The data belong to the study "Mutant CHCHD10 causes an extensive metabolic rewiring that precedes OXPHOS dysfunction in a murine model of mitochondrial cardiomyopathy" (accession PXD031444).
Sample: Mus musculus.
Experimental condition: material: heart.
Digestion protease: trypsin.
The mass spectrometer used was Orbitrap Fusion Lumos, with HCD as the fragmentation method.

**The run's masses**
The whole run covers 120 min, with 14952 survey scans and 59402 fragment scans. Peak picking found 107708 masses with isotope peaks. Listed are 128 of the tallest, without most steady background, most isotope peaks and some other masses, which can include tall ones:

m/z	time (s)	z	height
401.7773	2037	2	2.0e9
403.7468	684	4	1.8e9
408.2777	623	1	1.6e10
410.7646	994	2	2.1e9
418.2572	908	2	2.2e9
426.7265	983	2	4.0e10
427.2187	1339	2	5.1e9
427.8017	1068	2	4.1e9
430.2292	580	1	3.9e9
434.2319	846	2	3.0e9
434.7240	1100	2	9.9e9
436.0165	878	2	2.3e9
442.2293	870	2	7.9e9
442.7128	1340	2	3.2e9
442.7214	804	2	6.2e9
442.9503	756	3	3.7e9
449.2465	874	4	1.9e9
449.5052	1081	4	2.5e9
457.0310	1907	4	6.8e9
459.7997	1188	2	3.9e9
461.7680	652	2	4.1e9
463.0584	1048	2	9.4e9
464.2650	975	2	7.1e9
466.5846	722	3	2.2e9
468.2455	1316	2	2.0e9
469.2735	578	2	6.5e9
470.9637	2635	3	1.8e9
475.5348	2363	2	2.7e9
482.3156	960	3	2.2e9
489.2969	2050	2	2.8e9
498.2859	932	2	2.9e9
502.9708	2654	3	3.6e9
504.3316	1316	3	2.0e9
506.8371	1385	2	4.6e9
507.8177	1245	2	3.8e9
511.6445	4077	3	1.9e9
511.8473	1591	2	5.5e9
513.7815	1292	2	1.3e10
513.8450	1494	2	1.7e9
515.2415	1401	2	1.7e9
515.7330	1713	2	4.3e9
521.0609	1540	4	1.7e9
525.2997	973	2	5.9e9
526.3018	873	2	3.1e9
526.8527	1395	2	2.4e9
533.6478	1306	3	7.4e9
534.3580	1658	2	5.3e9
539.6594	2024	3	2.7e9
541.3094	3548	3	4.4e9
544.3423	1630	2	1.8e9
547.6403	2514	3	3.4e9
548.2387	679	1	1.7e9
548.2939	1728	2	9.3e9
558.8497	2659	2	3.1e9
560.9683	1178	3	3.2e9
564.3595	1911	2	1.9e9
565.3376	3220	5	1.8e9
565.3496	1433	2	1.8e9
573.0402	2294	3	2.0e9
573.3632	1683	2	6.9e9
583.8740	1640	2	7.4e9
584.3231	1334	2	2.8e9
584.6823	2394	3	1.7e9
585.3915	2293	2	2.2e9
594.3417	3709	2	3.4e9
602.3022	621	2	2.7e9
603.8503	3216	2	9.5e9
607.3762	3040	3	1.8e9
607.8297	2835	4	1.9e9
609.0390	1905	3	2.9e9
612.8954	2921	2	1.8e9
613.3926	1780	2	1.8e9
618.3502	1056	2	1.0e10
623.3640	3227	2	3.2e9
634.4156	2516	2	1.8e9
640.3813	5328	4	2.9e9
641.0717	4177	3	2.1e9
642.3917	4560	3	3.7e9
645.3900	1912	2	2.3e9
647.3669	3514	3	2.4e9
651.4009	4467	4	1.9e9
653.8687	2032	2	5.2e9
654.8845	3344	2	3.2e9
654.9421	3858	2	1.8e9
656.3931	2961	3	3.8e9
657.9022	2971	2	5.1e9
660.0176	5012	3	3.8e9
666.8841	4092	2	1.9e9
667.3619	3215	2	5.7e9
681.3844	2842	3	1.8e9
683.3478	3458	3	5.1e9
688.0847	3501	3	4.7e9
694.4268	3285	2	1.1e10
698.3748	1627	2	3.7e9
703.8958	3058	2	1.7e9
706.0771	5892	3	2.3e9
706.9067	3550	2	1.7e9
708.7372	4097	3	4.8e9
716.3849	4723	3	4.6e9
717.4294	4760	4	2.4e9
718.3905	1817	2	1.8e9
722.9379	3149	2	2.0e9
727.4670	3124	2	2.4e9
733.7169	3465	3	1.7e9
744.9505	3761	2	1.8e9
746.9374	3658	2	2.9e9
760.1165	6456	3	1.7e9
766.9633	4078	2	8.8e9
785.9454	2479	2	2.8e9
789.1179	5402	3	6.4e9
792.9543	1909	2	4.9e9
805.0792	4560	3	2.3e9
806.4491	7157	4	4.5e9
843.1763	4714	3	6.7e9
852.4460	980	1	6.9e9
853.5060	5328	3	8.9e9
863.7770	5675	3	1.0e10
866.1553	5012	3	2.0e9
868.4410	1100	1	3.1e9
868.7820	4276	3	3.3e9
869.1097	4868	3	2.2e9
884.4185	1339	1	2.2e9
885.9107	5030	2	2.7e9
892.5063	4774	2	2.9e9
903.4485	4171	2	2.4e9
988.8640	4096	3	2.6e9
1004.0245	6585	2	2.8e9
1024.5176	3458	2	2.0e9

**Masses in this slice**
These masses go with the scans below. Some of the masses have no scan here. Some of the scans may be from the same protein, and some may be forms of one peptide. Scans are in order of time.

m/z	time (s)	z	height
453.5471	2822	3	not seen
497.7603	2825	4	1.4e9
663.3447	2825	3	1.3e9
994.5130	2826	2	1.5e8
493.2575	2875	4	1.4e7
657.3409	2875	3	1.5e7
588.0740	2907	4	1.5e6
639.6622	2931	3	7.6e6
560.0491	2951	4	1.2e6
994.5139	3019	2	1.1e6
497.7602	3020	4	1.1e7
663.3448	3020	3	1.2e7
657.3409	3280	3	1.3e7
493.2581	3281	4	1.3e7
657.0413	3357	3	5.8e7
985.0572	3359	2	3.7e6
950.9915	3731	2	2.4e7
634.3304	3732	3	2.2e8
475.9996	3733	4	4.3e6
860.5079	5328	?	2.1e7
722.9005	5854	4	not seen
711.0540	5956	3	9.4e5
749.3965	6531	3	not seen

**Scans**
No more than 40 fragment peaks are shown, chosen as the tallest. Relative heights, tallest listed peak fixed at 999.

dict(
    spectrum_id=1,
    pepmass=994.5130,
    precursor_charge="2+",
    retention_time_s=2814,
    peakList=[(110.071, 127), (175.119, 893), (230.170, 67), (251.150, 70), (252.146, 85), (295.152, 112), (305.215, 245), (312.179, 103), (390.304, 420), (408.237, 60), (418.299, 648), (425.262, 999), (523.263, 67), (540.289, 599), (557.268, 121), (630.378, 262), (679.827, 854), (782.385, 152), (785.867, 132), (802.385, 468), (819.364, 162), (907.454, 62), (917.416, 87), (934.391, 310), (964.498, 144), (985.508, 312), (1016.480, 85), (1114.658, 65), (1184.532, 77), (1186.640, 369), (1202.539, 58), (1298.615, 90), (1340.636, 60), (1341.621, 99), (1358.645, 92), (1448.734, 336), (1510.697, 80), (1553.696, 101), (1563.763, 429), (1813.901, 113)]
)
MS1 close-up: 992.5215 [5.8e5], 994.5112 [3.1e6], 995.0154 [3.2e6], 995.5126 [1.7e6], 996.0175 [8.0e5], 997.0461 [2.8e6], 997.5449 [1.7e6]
Peak labels:
- y1, 175.119
- y2, 312.179
- y3, 425.262
- y4, 540.289
- y6, 802.385
- y7, 917.416
- y8, 1016.480
- y11, 1358.645
- y11++, 679.827
- y13++, 785.867
- b1, 418.299
- b3, 630.378
- b8, 1186.640
- b10, 1448.734
- b11, 1563.763
- b11++, 782.385
- b13, 1813.901
- b13++, 907.454
- y2-NH3, 295.152
- y3-NH3, 408.237
- y4-NH3, 523.263
- y11-H2O, 1340.636
- y11-NH3, 1341.621
- y13-NH3, 1553.696
- a1, 390.304
- prec-H2O++, 985.508
- int IH, 251.150
- immonium H, 110.071
- tag ion, 305.215
Top hit: [TMTpro]-IPDGERVDFDDIHR (secure, 99%)
Protein: Troponin T, cardiac muscle (Tnnt2, P50752)

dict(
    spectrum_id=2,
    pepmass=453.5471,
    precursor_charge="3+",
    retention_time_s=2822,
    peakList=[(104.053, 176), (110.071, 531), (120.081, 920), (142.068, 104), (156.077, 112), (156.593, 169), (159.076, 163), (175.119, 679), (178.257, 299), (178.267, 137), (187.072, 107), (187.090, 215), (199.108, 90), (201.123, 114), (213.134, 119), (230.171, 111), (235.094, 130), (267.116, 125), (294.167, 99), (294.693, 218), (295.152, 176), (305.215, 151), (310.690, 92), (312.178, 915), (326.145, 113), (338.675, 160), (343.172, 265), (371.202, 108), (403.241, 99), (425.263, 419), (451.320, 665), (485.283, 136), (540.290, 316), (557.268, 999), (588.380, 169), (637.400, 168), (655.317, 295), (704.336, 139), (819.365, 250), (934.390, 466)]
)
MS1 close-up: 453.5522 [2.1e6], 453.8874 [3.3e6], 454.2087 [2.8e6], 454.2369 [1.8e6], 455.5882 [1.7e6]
Relative to scan 1, the neutral mass is about 629.39 Da lighter. Recurring here: that scan's y1, y2, y3 and y4.
Peak labels:
- y1, 175.119
- y2, 312.178
- y2++, 156.593
- y3, 425.263
- y3++, 213.134
- y4, 540.290
- y5, 655.317
- y2-H2O, 294.167
- y2-NH3, 295.152
- immonium H, 110.071
- immonium F, 120.081
- tag ion, 305.215
Top hit: [TMTpro]-VDFDDIHR plus a calcium ion in place of two protons (+37.947 Da), site not determined (probable, 90%)
Protein: Troponin T, cardiac muscle (Tnnt2, P50752) (or a close relative)

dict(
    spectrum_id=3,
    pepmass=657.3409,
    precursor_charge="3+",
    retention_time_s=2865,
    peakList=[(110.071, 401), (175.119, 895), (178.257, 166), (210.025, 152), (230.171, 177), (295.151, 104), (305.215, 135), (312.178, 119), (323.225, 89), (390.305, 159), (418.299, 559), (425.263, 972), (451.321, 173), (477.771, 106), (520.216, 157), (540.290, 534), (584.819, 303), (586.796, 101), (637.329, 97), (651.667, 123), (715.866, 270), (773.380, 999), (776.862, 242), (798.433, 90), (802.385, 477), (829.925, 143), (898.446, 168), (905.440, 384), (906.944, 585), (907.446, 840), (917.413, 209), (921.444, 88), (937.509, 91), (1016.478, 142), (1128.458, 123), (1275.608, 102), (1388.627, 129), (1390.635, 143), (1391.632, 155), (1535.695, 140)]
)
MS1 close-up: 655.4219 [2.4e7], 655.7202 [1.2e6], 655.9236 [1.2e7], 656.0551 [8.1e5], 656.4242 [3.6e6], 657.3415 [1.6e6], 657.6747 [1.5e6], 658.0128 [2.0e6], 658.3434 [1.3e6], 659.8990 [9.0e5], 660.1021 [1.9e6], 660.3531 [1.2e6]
Against scan 1, the neutral mass is about 18.01 Da lighter. The peaks in common include that scan's b1, y1, y2, y3, y4, y6, y7 and y8. Shifted by that mass, divided by the ion's charge: scan 1's b11++ to 773.380, b13++ to 898.446, y13++ to 776.862.
Peak labels:
- y1, 175.119
- y2, 312.178
- y3, 425.263
- y4, 540.290
- y6, 802.385
- y7, 917.413
- y8, 1016.478
- y9++, 586.796
- y13++, 776.862
- b1, 418.299
- b5, 798.433
- b6++, 477.771
- b8++, 584.819
- b10++, 715.866
- b11++, 773.380
- b12++, 829.925
- b13++, 898.446
- y2-NH3, 295.151
- y13-NH3, 1535.695
- b6-NH3, 937.509
- a1, 390.305
- prec-NH3+++, 651.667
- immonium H, 110.071
- tag ion, 305.215
Top hit: [TMTpro]-IPD[Dehydrated]GERVDFDDIHR (uncertain, 55%); [TMTpro]-IPDGE[Dehydrated]RVDFDDIHR (outside chance, 35%)
Positional isomers that this scan does not fully resolve.
Protein: Troponin T, cardiac muscle (Tnnt2, P50752)

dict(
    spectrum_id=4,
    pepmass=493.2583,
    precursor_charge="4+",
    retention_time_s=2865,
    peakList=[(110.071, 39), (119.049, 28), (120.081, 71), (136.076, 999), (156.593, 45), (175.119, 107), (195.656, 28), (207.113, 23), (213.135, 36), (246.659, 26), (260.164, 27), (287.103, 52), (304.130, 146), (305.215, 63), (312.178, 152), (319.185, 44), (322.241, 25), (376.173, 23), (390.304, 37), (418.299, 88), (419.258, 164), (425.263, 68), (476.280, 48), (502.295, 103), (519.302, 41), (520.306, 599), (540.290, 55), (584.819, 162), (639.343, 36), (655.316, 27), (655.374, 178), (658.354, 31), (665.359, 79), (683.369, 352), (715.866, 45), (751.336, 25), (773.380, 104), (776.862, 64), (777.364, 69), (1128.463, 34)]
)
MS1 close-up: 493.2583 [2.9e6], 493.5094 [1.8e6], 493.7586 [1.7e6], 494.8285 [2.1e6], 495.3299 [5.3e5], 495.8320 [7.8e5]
Peak labels:
- y1, 175.119
- y2, 312.178
- y2++, 156.593
- y3, 425.263
- y3++, 213.135
- y4, 540.290
- y5, 655.316
- y13++, 776.862
- b1, 418.299
- b8++, 584.819
- b9++, 658.354
- b10++, 715.866
- b11++, 773.380
- a1, 390.304
- immonium H, 110.071
- immonium F, 120.081
- tag ion, 305.215
- y13++ iso1, 777.364
Top hit: [TMTpro]-IPD[Dehydrated]GERVDFDDIHR (outside chance, 35%); [TMTpro]-IPDGERVD[Dehydrated]FDDIHR (outside chance, 35%); [TMTpro]-IPDGE[Dehydrated]RVDFDDIHR (outside chance, 20%)
Positional isomers that this scan does not fully resolve.
Protein: Troponin T, cardiac muscle (Tnnt2, P50752)

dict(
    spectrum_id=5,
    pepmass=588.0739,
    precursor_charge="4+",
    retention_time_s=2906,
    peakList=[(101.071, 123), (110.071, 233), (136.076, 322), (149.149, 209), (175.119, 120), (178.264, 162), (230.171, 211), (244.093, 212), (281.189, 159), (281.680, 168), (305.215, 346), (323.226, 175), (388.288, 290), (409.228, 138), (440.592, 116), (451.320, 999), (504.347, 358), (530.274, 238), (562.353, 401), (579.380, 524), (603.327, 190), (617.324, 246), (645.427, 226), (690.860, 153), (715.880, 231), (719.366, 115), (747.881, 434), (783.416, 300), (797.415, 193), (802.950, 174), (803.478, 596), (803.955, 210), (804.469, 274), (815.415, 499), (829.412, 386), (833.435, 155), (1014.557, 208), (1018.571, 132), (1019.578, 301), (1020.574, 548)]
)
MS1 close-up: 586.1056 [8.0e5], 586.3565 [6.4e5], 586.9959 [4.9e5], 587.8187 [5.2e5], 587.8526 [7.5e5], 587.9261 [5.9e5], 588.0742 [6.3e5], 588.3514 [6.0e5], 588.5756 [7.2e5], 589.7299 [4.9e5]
Peak labels:
- y1, 451.320
- y2, 579.380
- b2, 504.347
- b8++, 617.324
- b9++, 690.860
- b10++, 719.366
- b11++, 747.881
- b12++, 829.412
- y2-NH3, 562.353
- y2-NH3++, 281.680
- immonium Q, 101.071
- immonium H, 110.071
- immonium Y, 136.076
- tag ion, 305.215
Top hit: K[TMTpro]ALSNM[Oxidation]MHFGGYIQK[TMTpro] (outside chance, 30%); [TMTpro]-KALSNM[Oxidation]MHFGGYIQK[TMTpro] (outside chance, 30%); K[TMTpro]ALSNMM[Oxidation]HFGGYIQK[TMTpro] (outside chance, 25%); K[TMTpro]ALSNMMH[Oxidation]FGGYIQK[TMTpro] (outside chance, 5%)
Positional isomers that this scan does not fully resolve.
Protein: Troponin T, cardiac muscle (Tnnt2, P50752)

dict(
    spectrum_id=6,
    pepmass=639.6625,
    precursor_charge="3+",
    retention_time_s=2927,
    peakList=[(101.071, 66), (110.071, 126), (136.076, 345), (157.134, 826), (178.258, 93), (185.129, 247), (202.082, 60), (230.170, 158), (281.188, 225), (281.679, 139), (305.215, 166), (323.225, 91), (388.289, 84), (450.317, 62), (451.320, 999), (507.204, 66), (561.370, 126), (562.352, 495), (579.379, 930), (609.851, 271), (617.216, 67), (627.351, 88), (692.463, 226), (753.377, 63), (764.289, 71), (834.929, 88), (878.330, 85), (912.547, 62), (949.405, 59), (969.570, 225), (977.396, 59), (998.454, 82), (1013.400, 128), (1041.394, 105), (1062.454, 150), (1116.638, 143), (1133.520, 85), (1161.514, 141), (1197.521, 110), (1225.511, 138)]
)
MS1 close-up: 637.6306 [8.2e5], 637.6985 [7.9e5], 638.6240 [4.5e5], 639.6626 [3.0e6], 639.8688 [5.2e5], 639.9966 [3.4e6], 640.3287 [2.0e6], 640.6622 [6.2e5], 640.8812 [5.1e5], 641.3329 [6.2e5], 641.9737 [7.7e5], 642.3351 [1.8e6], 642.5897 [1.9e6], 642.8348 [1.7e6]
Peak labels:
- y1, 451.320
- y2, 579.379
- y3, 692.463
- y5, 912.547
- y6, 969.570
- y7, 1116.638
- y8++, 627.351
- b2, 185.129
- b10, 1062.454
- b11, 1225.511
- y2-H2O, 561.370
- y2-NH3, 562.352
- y2-NH3++, 281.679
- b10-CH4SO, 998.454
- b11-CH4SO, 1161.514
- a2, 157.134
- a11, 1197.521
- int SN, 202.082
- immonium Q, 101.071
- immonium H, 110.071
- immonium Y, 136.076
- tag ion, 305.215
Top hit: ALSNM[Oxidation]MHFGGYIQK[TMTpro] (uncertain, 55%); ALSNMM[Oxidation]HFGGYIQK[TMTpro] (uncertain, 40%)
Positional isomers that this scan does not fully resolve.
Protein: Troponin T, cardiac muscle (Tnnt2, P50752)

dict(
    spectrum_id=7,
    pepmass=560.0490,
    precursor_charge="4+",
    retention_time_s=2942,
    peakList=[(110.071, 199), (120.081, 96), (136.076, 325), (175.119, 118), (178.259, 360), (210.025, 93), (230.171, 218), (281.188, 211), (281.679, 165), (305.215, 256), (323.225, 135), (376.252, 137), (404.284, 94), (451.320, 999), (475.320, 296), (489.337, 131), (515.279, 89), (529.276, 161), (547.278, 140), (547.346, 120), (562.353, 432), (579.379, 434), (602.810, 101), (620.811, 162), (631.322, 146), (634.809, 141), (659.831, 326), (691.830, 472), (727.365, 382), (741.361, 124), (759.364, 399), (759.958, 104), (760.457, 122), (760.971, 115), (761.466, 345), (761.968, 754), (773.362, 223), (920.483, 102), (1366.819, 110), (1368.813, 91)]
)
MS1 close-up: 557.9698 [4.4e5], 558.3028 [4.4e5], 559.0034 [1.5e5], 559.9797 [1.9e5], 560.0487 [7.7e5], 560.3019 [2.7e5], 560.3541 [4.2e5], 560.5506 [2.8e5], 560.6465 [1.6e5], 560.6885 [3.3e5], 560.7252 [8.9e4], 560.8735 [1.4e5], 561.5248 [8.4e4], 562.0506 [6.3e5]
Peak labels:
- y1, 451.320
- y2, 579.379
- b1, 376.252
- b2, 489.337
- b8++, 634.809
- b10++, 691.830
- b11++, 773.362
- y2-NH3, 562.353
- y2-NH3++, 281.679
- b6-CH4SO, 920.483
- immonium H, 110.071
- immonium F, 120.081
- immonium Y, 136.076
- tag ion, 305.215
Top hit: [TMTpro]-ALSNM[Oxidation]M[Oxidation]HFGGYIQK[TMTpro] (secure, 99%)
Protein: Troponin T, cardiac muscle (Tnnt2, P50752)

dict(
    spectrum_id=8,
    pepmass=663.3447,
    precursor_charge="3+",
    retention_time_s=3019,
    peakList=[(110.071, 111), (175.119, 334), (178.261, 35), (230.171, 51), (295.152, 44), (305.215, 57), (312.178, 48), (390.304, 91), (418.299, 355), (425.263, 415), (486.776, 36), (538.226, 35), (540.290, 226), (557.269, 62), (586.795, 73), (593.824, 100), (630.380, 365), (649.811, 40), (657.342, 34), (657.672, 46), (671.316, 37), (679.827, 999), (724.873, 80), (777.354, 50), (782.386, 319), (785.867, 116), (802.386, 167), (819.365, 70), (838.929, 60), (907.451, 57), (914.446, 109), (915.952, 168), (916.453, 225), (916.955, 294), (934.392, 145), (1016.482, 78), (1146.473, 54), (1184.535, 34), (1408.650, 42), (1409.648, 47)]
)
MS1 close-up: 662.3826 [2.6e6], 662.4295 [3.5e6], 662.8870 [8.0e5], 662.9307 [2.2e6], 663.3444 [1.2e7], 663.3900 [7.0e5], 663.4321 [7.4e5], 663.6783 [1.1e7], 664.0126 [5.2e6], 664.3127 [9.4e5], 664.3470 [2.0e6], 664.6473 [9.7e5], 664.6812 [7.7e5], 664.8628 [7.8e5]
Same neutral mass as scan 1, in a different charge state, but 3 min later. Shared peaks include scan 1's y1, y2, y3, y4, y6, y8, y11++ and y13++.
Peak labels:
- y1, 175.119
- y2, 312.178
- y3, 425.263
- y4, 540.290
- y6, 802.386
- y8, 1016.482
- y9++, 586.795
- y11++, 679.827
- y13++, 785.867
- b1, 418.299
- b3, 630.380
- b6++, 486.776
- b8++, 593.824
- b10++, 724.873
- b11++, 782.386
- b12++, 838.929
- b13++, 907.451
- y2-NH3, 295.152
- y11-NH3++, 671.316
- y13-NH3++, 777.354
- a1, 390.304
- prec-H2O+++, 657.342
- prec-NH3+++, 657.672
- immonium H, 110.071
- tag ion, 305.215
Top hit: [TMTpro]-IPDGERVDFDDIHR (secure, 99%)
Protein: Troponin T, cardiac muscle (Tnnt2, P50752)

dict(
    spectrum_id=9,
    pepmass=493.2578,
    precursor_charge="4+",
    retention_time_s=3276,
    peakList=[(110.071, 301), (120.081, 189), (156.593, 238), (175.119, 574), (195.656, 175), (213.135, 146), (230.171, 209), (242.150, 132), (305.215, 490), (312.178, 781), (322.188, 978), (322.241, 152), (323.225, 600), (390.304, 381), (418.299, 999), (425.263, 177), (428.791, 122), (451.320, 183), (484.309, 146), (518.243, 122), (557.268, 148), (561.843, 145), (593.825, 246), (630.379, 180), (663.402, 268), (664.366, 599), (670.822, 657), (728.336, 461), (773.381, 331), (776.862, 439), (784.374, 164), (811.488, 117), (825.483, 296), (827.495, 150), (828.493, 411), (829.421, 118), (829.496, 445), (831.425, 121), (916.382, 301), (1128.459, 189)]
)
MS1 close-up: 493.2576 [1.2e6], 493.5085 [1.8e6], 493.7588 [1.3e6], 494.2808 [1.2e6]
Peak labels:
- y1, 175.119
- y2, 312.178
- y2++, 156.593
- y3, 425.263
- y3++, 213.135
- y6, 784.374
- y11++, 670.822
- y12++, 728.336
- y13++, 776.862
- y13+++, 518.243
- b1, 418.299
- b3, 630.379
- b8++, 593.825
- b11++, 773.381
- a1, 390.304
- immonium H, 110.071
- immonium F, 120.081
- tag ion, 305.215
Top hit: [TMTpro]-IPDGERVDFD[Dehydrated]DIHR (uncertain, 45%); [TMTpro]-IPDGERVDFDD[Dehydrated]IHR (uncertain, 45%)
Positional isomers that this scan does not fully resolve.
Protein: Troponin T, cardiac muscle (Tnnt2, P50752)

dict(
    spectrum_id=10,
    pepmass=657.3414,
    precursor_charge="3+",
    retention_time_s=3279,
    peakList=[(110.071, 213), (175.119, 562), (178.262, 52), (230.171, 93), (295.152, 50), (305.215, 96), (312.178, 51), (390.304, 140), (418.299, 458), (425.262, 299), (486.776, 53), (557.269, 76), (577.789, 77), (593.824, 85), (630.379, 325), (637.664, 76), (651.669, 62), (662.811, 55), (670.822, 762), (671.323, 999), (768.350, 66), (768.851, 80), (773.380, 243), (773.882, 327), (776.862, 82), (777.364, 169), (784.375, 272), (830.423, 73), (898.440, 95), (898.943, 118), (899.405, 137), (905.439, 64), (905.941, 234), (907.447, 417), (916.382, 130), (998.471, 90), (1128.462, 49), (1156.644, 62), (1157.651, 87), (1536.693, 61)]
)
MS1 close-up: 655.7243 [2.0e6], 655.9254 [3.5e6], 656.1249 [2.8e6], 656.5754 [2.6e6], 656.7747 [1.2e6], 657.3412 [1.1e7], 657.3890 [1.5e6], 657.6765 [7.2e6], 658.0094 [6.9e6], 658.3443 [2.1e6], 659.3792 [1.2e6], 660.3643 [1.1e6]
Peak labels:
- y1, 175.119
- y2, 312.178
- y3, 425.262
- y6, 784.375
- y7, 899.405
- y8, 998.471
- y9++, 577.789
- y11++, 670.822
- y13++, 776.862
- b1, 418.299
- b3, 630.379
- b6++, 486.776
- b8++, 593.824
- b11++, 773.380
- y2-NH3, 295.152
- y13-NH3++, 768.350
- a1, 390.304
- prec-NH3+++, 651.669
- immonium H, 110.071
- tag ion, 305.215
- y11++ iso1, 671.323
- y13-NH3++ iso1, 768.851
- b11++ iso1, 773.882
Top hit: [TMTpro]-IPDGERVDFD[Dehydrated]DIHR (uncertain, 45%); [TMTpro]-IPDGERVDFDD[Dehydrated]IHR (uncertain, 45%)
Positional isomers that this scan does not fully resolve.
Protein: Troponin T, cardiac muscle (Tnnt2, P50752)

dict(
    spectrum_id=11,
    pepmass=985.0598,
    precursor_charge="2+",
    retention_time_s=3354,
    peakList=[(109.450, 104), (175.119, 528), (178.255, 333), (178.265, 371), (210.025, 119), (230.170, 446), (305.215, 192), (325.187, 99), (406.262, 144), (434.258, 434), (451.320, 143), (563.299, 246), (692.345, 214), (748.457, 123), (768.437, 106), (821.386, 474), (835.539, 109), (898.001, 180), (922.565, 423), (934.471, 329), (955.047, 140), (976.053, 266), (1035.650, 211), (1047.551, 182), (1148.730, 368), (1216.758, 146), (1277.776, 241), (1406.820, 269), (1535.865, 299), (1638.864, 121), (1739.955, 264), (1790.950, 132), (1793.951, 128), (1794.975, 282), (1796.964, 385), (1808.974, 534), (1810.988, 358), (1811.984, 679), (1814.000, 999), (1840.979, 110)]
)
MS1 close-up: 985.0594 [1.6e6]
Peak labels:
- y1, 175.119
- y4, 835.539
- y5, 922.565
- y6, 1035.650
- y7, 1148.730
- y8, 1277.776
- y9, 1406.820
- y10, 1535.865
- y10++, 768.437
- b1, 434.258
- b2, 563.299
- b3, 692.345
- b4, 821.386
- b5, 934.471
- b6, 1047.551
- b10++, 898.001
- a1, 406.262
- prec-H2O++, 976.053
- int SLK[TMTpro]D, 748.457
- tag ion, 305.215
Top hit: [TMTpro]-EEEELISLK[TMTpro]DR (secure, 99%)
Protein: Troponin T, cardiac muscle (Tnnt2, P50752)

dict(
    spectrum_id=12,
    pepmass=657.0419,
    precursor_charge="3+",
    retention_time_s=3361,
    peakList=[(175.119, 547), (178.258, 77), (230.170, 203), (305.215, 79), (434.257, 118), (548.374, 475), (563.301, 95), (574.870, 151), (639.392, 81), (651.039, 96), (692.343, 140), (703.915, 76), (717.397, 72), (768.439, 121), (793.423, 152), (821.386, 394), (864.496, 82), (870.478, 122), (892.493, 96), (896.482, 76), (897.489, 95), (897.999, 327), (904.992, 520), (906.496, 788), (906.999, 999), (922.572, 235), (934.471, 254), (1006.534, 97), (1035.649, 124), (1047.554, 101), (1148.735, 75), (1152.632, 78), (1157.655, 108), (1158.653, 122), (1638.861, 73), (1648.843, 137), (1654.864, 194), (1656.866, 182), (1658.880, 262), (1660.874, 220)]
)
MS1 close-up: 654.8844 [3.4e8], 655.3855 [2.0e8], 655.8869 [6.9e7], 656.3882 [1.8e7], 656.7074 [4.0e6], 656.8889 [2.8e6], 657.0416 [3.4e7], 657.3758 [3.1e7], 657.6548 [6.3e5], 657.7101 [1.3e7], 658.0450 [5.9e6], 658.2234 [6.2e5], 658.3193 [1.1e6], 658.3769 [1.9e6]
The same neutral mass as scan 11, in a different charge state and at about the same time. Shared peaks include scan 11's b5, b6, b10++, y1, y5, y6, y7 and y10++.
Peak labels:
- y1, 175.119
- y5, 922.572
- y6, 1035.649
- y7, 1148.735
- y7++, 574.870
- y8++, 639.392
- y9++, 703.915
- y10++, 768.439
- b1, 434.257
- b2, 563.301
- b3, 692.343
- b4, 821.386
- b5, 934.471
- b6, 1047.554
- b10++, 897.999
- prec-H2O+++, 651.039
- tag ion, 305.215
Top hit: [TMTpro]-EEEELISLK[TMTpro]DR (secure, 99%)
Protein: Troponin T, cardiac muscle (Tnnt2, P50752)

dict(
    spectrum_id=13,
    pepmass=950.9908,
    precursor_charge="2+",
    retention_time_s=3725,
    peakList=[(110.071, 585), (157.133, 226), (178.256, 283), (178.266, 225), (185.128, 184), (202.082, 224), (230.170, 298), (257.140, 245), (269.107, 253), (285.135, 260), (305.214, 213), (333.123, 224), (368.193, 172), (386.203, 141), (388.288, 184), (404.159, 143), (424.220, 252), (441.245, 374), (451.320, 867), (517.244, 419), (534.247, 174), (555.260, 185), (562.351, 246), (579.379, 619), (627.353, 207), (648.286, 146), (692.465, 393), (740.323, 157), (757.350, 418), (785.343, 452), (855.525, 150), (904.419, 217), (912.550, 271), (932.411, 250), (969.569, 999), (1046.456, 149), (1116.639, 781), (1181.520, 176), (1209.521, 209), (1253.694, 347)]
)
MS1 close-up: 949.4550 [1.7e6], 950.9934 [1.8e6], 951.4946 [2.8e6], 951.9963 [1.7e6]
Peak labels:
- y1, 451.320
- y2, 579.379
- y3, 692.465
- y4, 855.525
- y5, 912.550
- y6, 969.569
- y7, 1116.639
- y8, 1253.694
- y8++, 627.353
- b2, 185.128
- b4, 386.203
- b5, 517.244
- b6, 648.286
- b7, 785.343
- b8, 932.411
- b10, 1046.456
- b11, 1209.521
- y2-NH3, 562.351
- b4-H2O, 368.193
- a2, 157.133
- a7, 757.350
- a8, 904.419
- a11, 1181.520
- int SN, 202.082
- int HF-CO, 257.140
- int MH, 269.107
- int HF, 285.135
- int SNM, 333.123
- immonium H, 110.071
- tag ion, 305.214
Top hit: ALSNMMHFGGYIQK[TMTpro] (secure, 99%)
Protein: Troponin T, cardiac muscle (Tnnt2, P50752)

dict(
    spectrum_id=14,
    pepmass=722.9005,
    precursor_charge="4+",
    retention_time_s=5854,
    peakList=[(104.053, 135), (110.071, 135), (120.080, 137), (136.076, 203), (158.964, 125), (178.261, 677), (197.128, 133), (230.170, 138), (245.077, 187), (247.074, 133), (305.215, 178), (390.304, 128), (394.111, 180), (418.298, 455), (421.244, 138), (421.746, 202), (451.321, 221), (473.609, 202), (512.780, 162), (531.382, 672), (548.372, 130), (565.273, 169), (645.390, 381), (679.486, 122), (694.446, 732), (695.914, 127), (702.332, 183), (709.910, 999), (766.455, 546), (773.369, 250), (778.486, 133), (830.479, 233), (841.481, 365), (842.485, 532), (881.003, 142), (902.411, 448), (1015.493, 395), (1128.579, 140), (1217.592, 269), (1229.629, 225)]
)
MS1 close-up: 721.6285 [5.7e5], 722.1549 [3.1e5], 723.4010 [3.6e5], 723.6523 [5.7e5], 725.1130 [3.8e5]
Peak labels:
- y4, 565.273
- y5, 702.332
- y6, 773.369
- y7, 902.411
- y8, 1015.493
- y9, 1128.579
- y10, 1229.629
- b6++, 645.390
- b7++, 709.910
- b8++, 766.455
- b9++, 830.479
- b10++, 881.003
- immonium H, 110.071
- immonium F, 120.080
- tag ion, 305.215
Top hit: [TMTpro]-VEK[TMTpro]D[Dehydrated]LNELQTLIEAHFENR (uncertain, 50%); [TMTpro]-VE[Dehydrated]K[TMTpro]DLNELQTLIEAHFENR (outside chance, 30%)
Positional isomers that this scan does not fully resolve.
Protein: Troponin T, cardiac muscle (Tnnt2, P50752)

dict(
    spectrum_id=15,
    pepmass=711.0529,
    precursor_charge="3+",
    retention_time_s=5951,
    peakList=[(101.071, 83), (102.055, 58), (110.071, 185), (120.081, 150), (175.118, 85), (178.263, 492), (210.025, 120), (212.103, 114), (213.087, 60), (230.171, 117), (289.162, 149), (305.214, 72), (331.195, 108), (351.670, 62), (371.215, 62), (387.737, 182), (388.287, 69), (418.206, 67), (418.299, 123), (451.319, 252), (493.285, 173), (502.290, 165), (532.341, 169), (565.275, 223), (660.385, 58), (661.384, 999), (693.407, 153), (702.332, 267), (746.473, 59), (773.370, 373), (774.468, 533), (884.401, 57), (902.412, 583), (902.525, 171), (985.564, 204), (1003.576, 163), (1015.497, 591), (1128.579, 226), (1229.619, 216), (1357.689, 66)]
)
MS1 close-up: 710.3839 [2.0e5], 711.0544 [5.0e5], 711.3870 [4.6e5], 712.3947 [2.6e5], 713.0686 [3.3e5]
Peak labels:
- y1, 175.118
- y2, 289.162
- y3, 418.206
- y4, 565.275
- y5, 702.332
- y5++, 351.670
- y6, 773.370
- y7, 902.412
- y8, 1015.497
- y9, 1128.579
- y10, 1229.619
- y11, 1357.689
- b1, 418.299
- b2, 532.341
- b3, 661.384
- b4, 774.468
- b5, 902.525
- b6, 1003.576
- y7-H2O, 884.401
- b6-H2O, 985.564
- a4, 746.473
- immonium Q, 101.071
- immonium E, 102.055
- immonium H, 110.071
- immonium F, 120.081
- tag ion, 305.214
Top hit: [TMTpro]-LNELQTLIEAHFENR (secure, 99%)
Protein: Troponin T, cardiac muscle (Tnnt2, P50752)

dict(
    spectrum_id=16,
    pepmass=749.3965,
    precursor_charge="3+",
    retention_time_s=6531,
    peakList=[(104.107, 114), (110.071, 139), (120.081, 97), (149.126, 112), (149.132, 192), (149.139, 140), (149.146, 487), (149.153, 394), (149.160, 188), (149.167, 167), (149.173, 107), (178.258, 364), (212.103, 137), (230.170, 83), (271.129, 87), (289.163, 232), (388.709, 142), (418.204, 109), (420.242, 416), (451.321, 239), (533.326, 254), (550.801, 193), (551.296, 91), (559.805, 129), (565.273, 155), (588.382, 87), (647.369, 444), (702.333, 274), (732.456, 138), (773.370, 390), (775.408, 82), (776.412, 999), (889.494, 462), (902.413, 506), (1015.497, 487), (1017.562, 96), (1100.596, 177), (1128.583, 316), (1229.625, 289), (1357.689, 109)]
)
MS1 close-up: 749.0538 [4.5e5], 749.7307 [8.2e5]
Relative to scan 15, this peptide measures about 115.03 Da heavier. Shared peaks include that scan's y4, y5, y6, y7, y8, y9, y10 and y11. Moved by the same mass: scan 15's b1 to 533.326 (b2 here), b2 to 647.369 (b3 here), b3 to 776.412 (b4 here), b4 to 889.494 (b5 here), b5 to 1017.562 (b6 here).
Peak labels:
- y2, 289.163
- y3, 418.204
- y4, 565.273
- y5, 702.333
- y6, 773.370
- y7, 902.413
- y8, 1015.497
- y9, 1128.583
- y10, 1229.625
- y11, 1357.689
- b1, 420.242
- b2, 533.326
- b3, 647.369
- b4, 776.412
- b5, 889.494
- b6, 1017.562
- b7-H2O, 1100.596
- immonium H, 110.071
- immonium F, 120.081
Top hit: [TMTpro]-DLNELQTLIEAHFENR (secure, 99%)
Protein: Troponin T, cardiac muscle (Tnnt2, P50752)

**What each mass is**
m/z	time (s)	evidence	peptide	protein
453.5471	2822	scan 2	[TMTpro]-VDFDDIHR with a calcium ion in place of two protons (+37.947 Da); the site is not settled	Tnnt2 (or a close relative)
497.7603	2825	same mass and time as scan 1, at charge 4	[TMTpro]-IPDGERVDFDDIHR	Tnnt2
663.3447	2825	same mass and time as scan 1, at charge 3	[TMTpro]-IPDGERVDFDDIHR	Tnnt2
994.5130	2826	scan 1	[TMTpro]-IPDGERVDFDDIHR	Tnnt2
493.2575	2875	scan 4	[TMTpro]-IPD[Dehydrated]GERVDFDDIHR (site uncertain)	Tnnt2
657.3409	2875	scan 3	[TMTpro]-IPD[Dehydrated]GERVDFDDIHR (site uncertain)	Tnnt2
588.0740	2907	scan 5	K[TMTpro]ALSNM[Oxidation]MHFGGYIQK[TMTpro] (site uncertain)	Tnnt2
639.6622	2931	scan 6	ALSNM[Oxidation]MHFGGYIQK[TMTpro] (site uncertain)	Tnnt2
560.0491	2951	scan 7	[TMTpro]-ALSNM[Oxidation]M[Oxidation]HFGGYIQK[TMTpro]	Tnnt2
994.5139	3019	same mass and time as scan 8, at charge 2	[TMTpro]-IPDGERVDFDDIHR	Tnnt2
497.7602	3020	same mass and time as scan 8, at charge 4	[TMTpro]-IPDGERVDFDDIHR	Tnnt2
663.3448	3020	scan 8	[TMTpro]-IPDGERVDFDDIHR	Tnnt2
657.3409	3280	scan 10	[TMTpro]-IPDGERVDFD[Dehydrated]DIHR (site uncertain)	Tnnt2
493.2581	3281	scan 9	[TMTpro]-IPDGERVDFD[Dehydrated]DIHR (site uncertain)	Tnnt2
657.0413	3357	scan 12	[TMTpro]-EEEELISLK[TMTpro]DR	Tnnt2
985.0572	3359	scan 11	[TMTpro]-EEEELISLK[TMTpro]DR	Tnnt2
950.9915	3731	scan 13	ALSNMMHFGGYIQK[TMTpro]	Tnnt2
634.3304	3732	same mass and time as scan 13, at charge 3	ALSNMMHFGGYIQK[TMTpro]	Tnnt2
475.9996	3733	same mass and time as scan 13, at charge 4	ALSNMMHFGGYIQK[TMTpro]	Tnnt2
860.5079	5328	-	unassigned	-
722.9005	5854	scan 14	[TMTpro]-VEK[TMTpro]D[Dehydrated]LNELQTLIEAHFENR (site uncertain)	Tnnt2
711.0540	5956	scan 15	[TMTpro]-LNELQTLIEAHFENR	Tnnt2
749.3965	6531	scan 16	[TMTpro]-DLNELQTLIEAHFENR	Tnnt2

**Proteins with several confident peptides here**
- Scans 1, 2, 3, 4, 5, 6, 7, 8, 9, 10, 11, 12, 13, 14, 15 and 16: 8 peptides of Troponin T, cardiac muscle (Tnnt2, P50752). These scans cover residues 92-105, 108-126, 129-139 and 189-203 of its 301 residues. 1 of the peptides could also come from a close relative.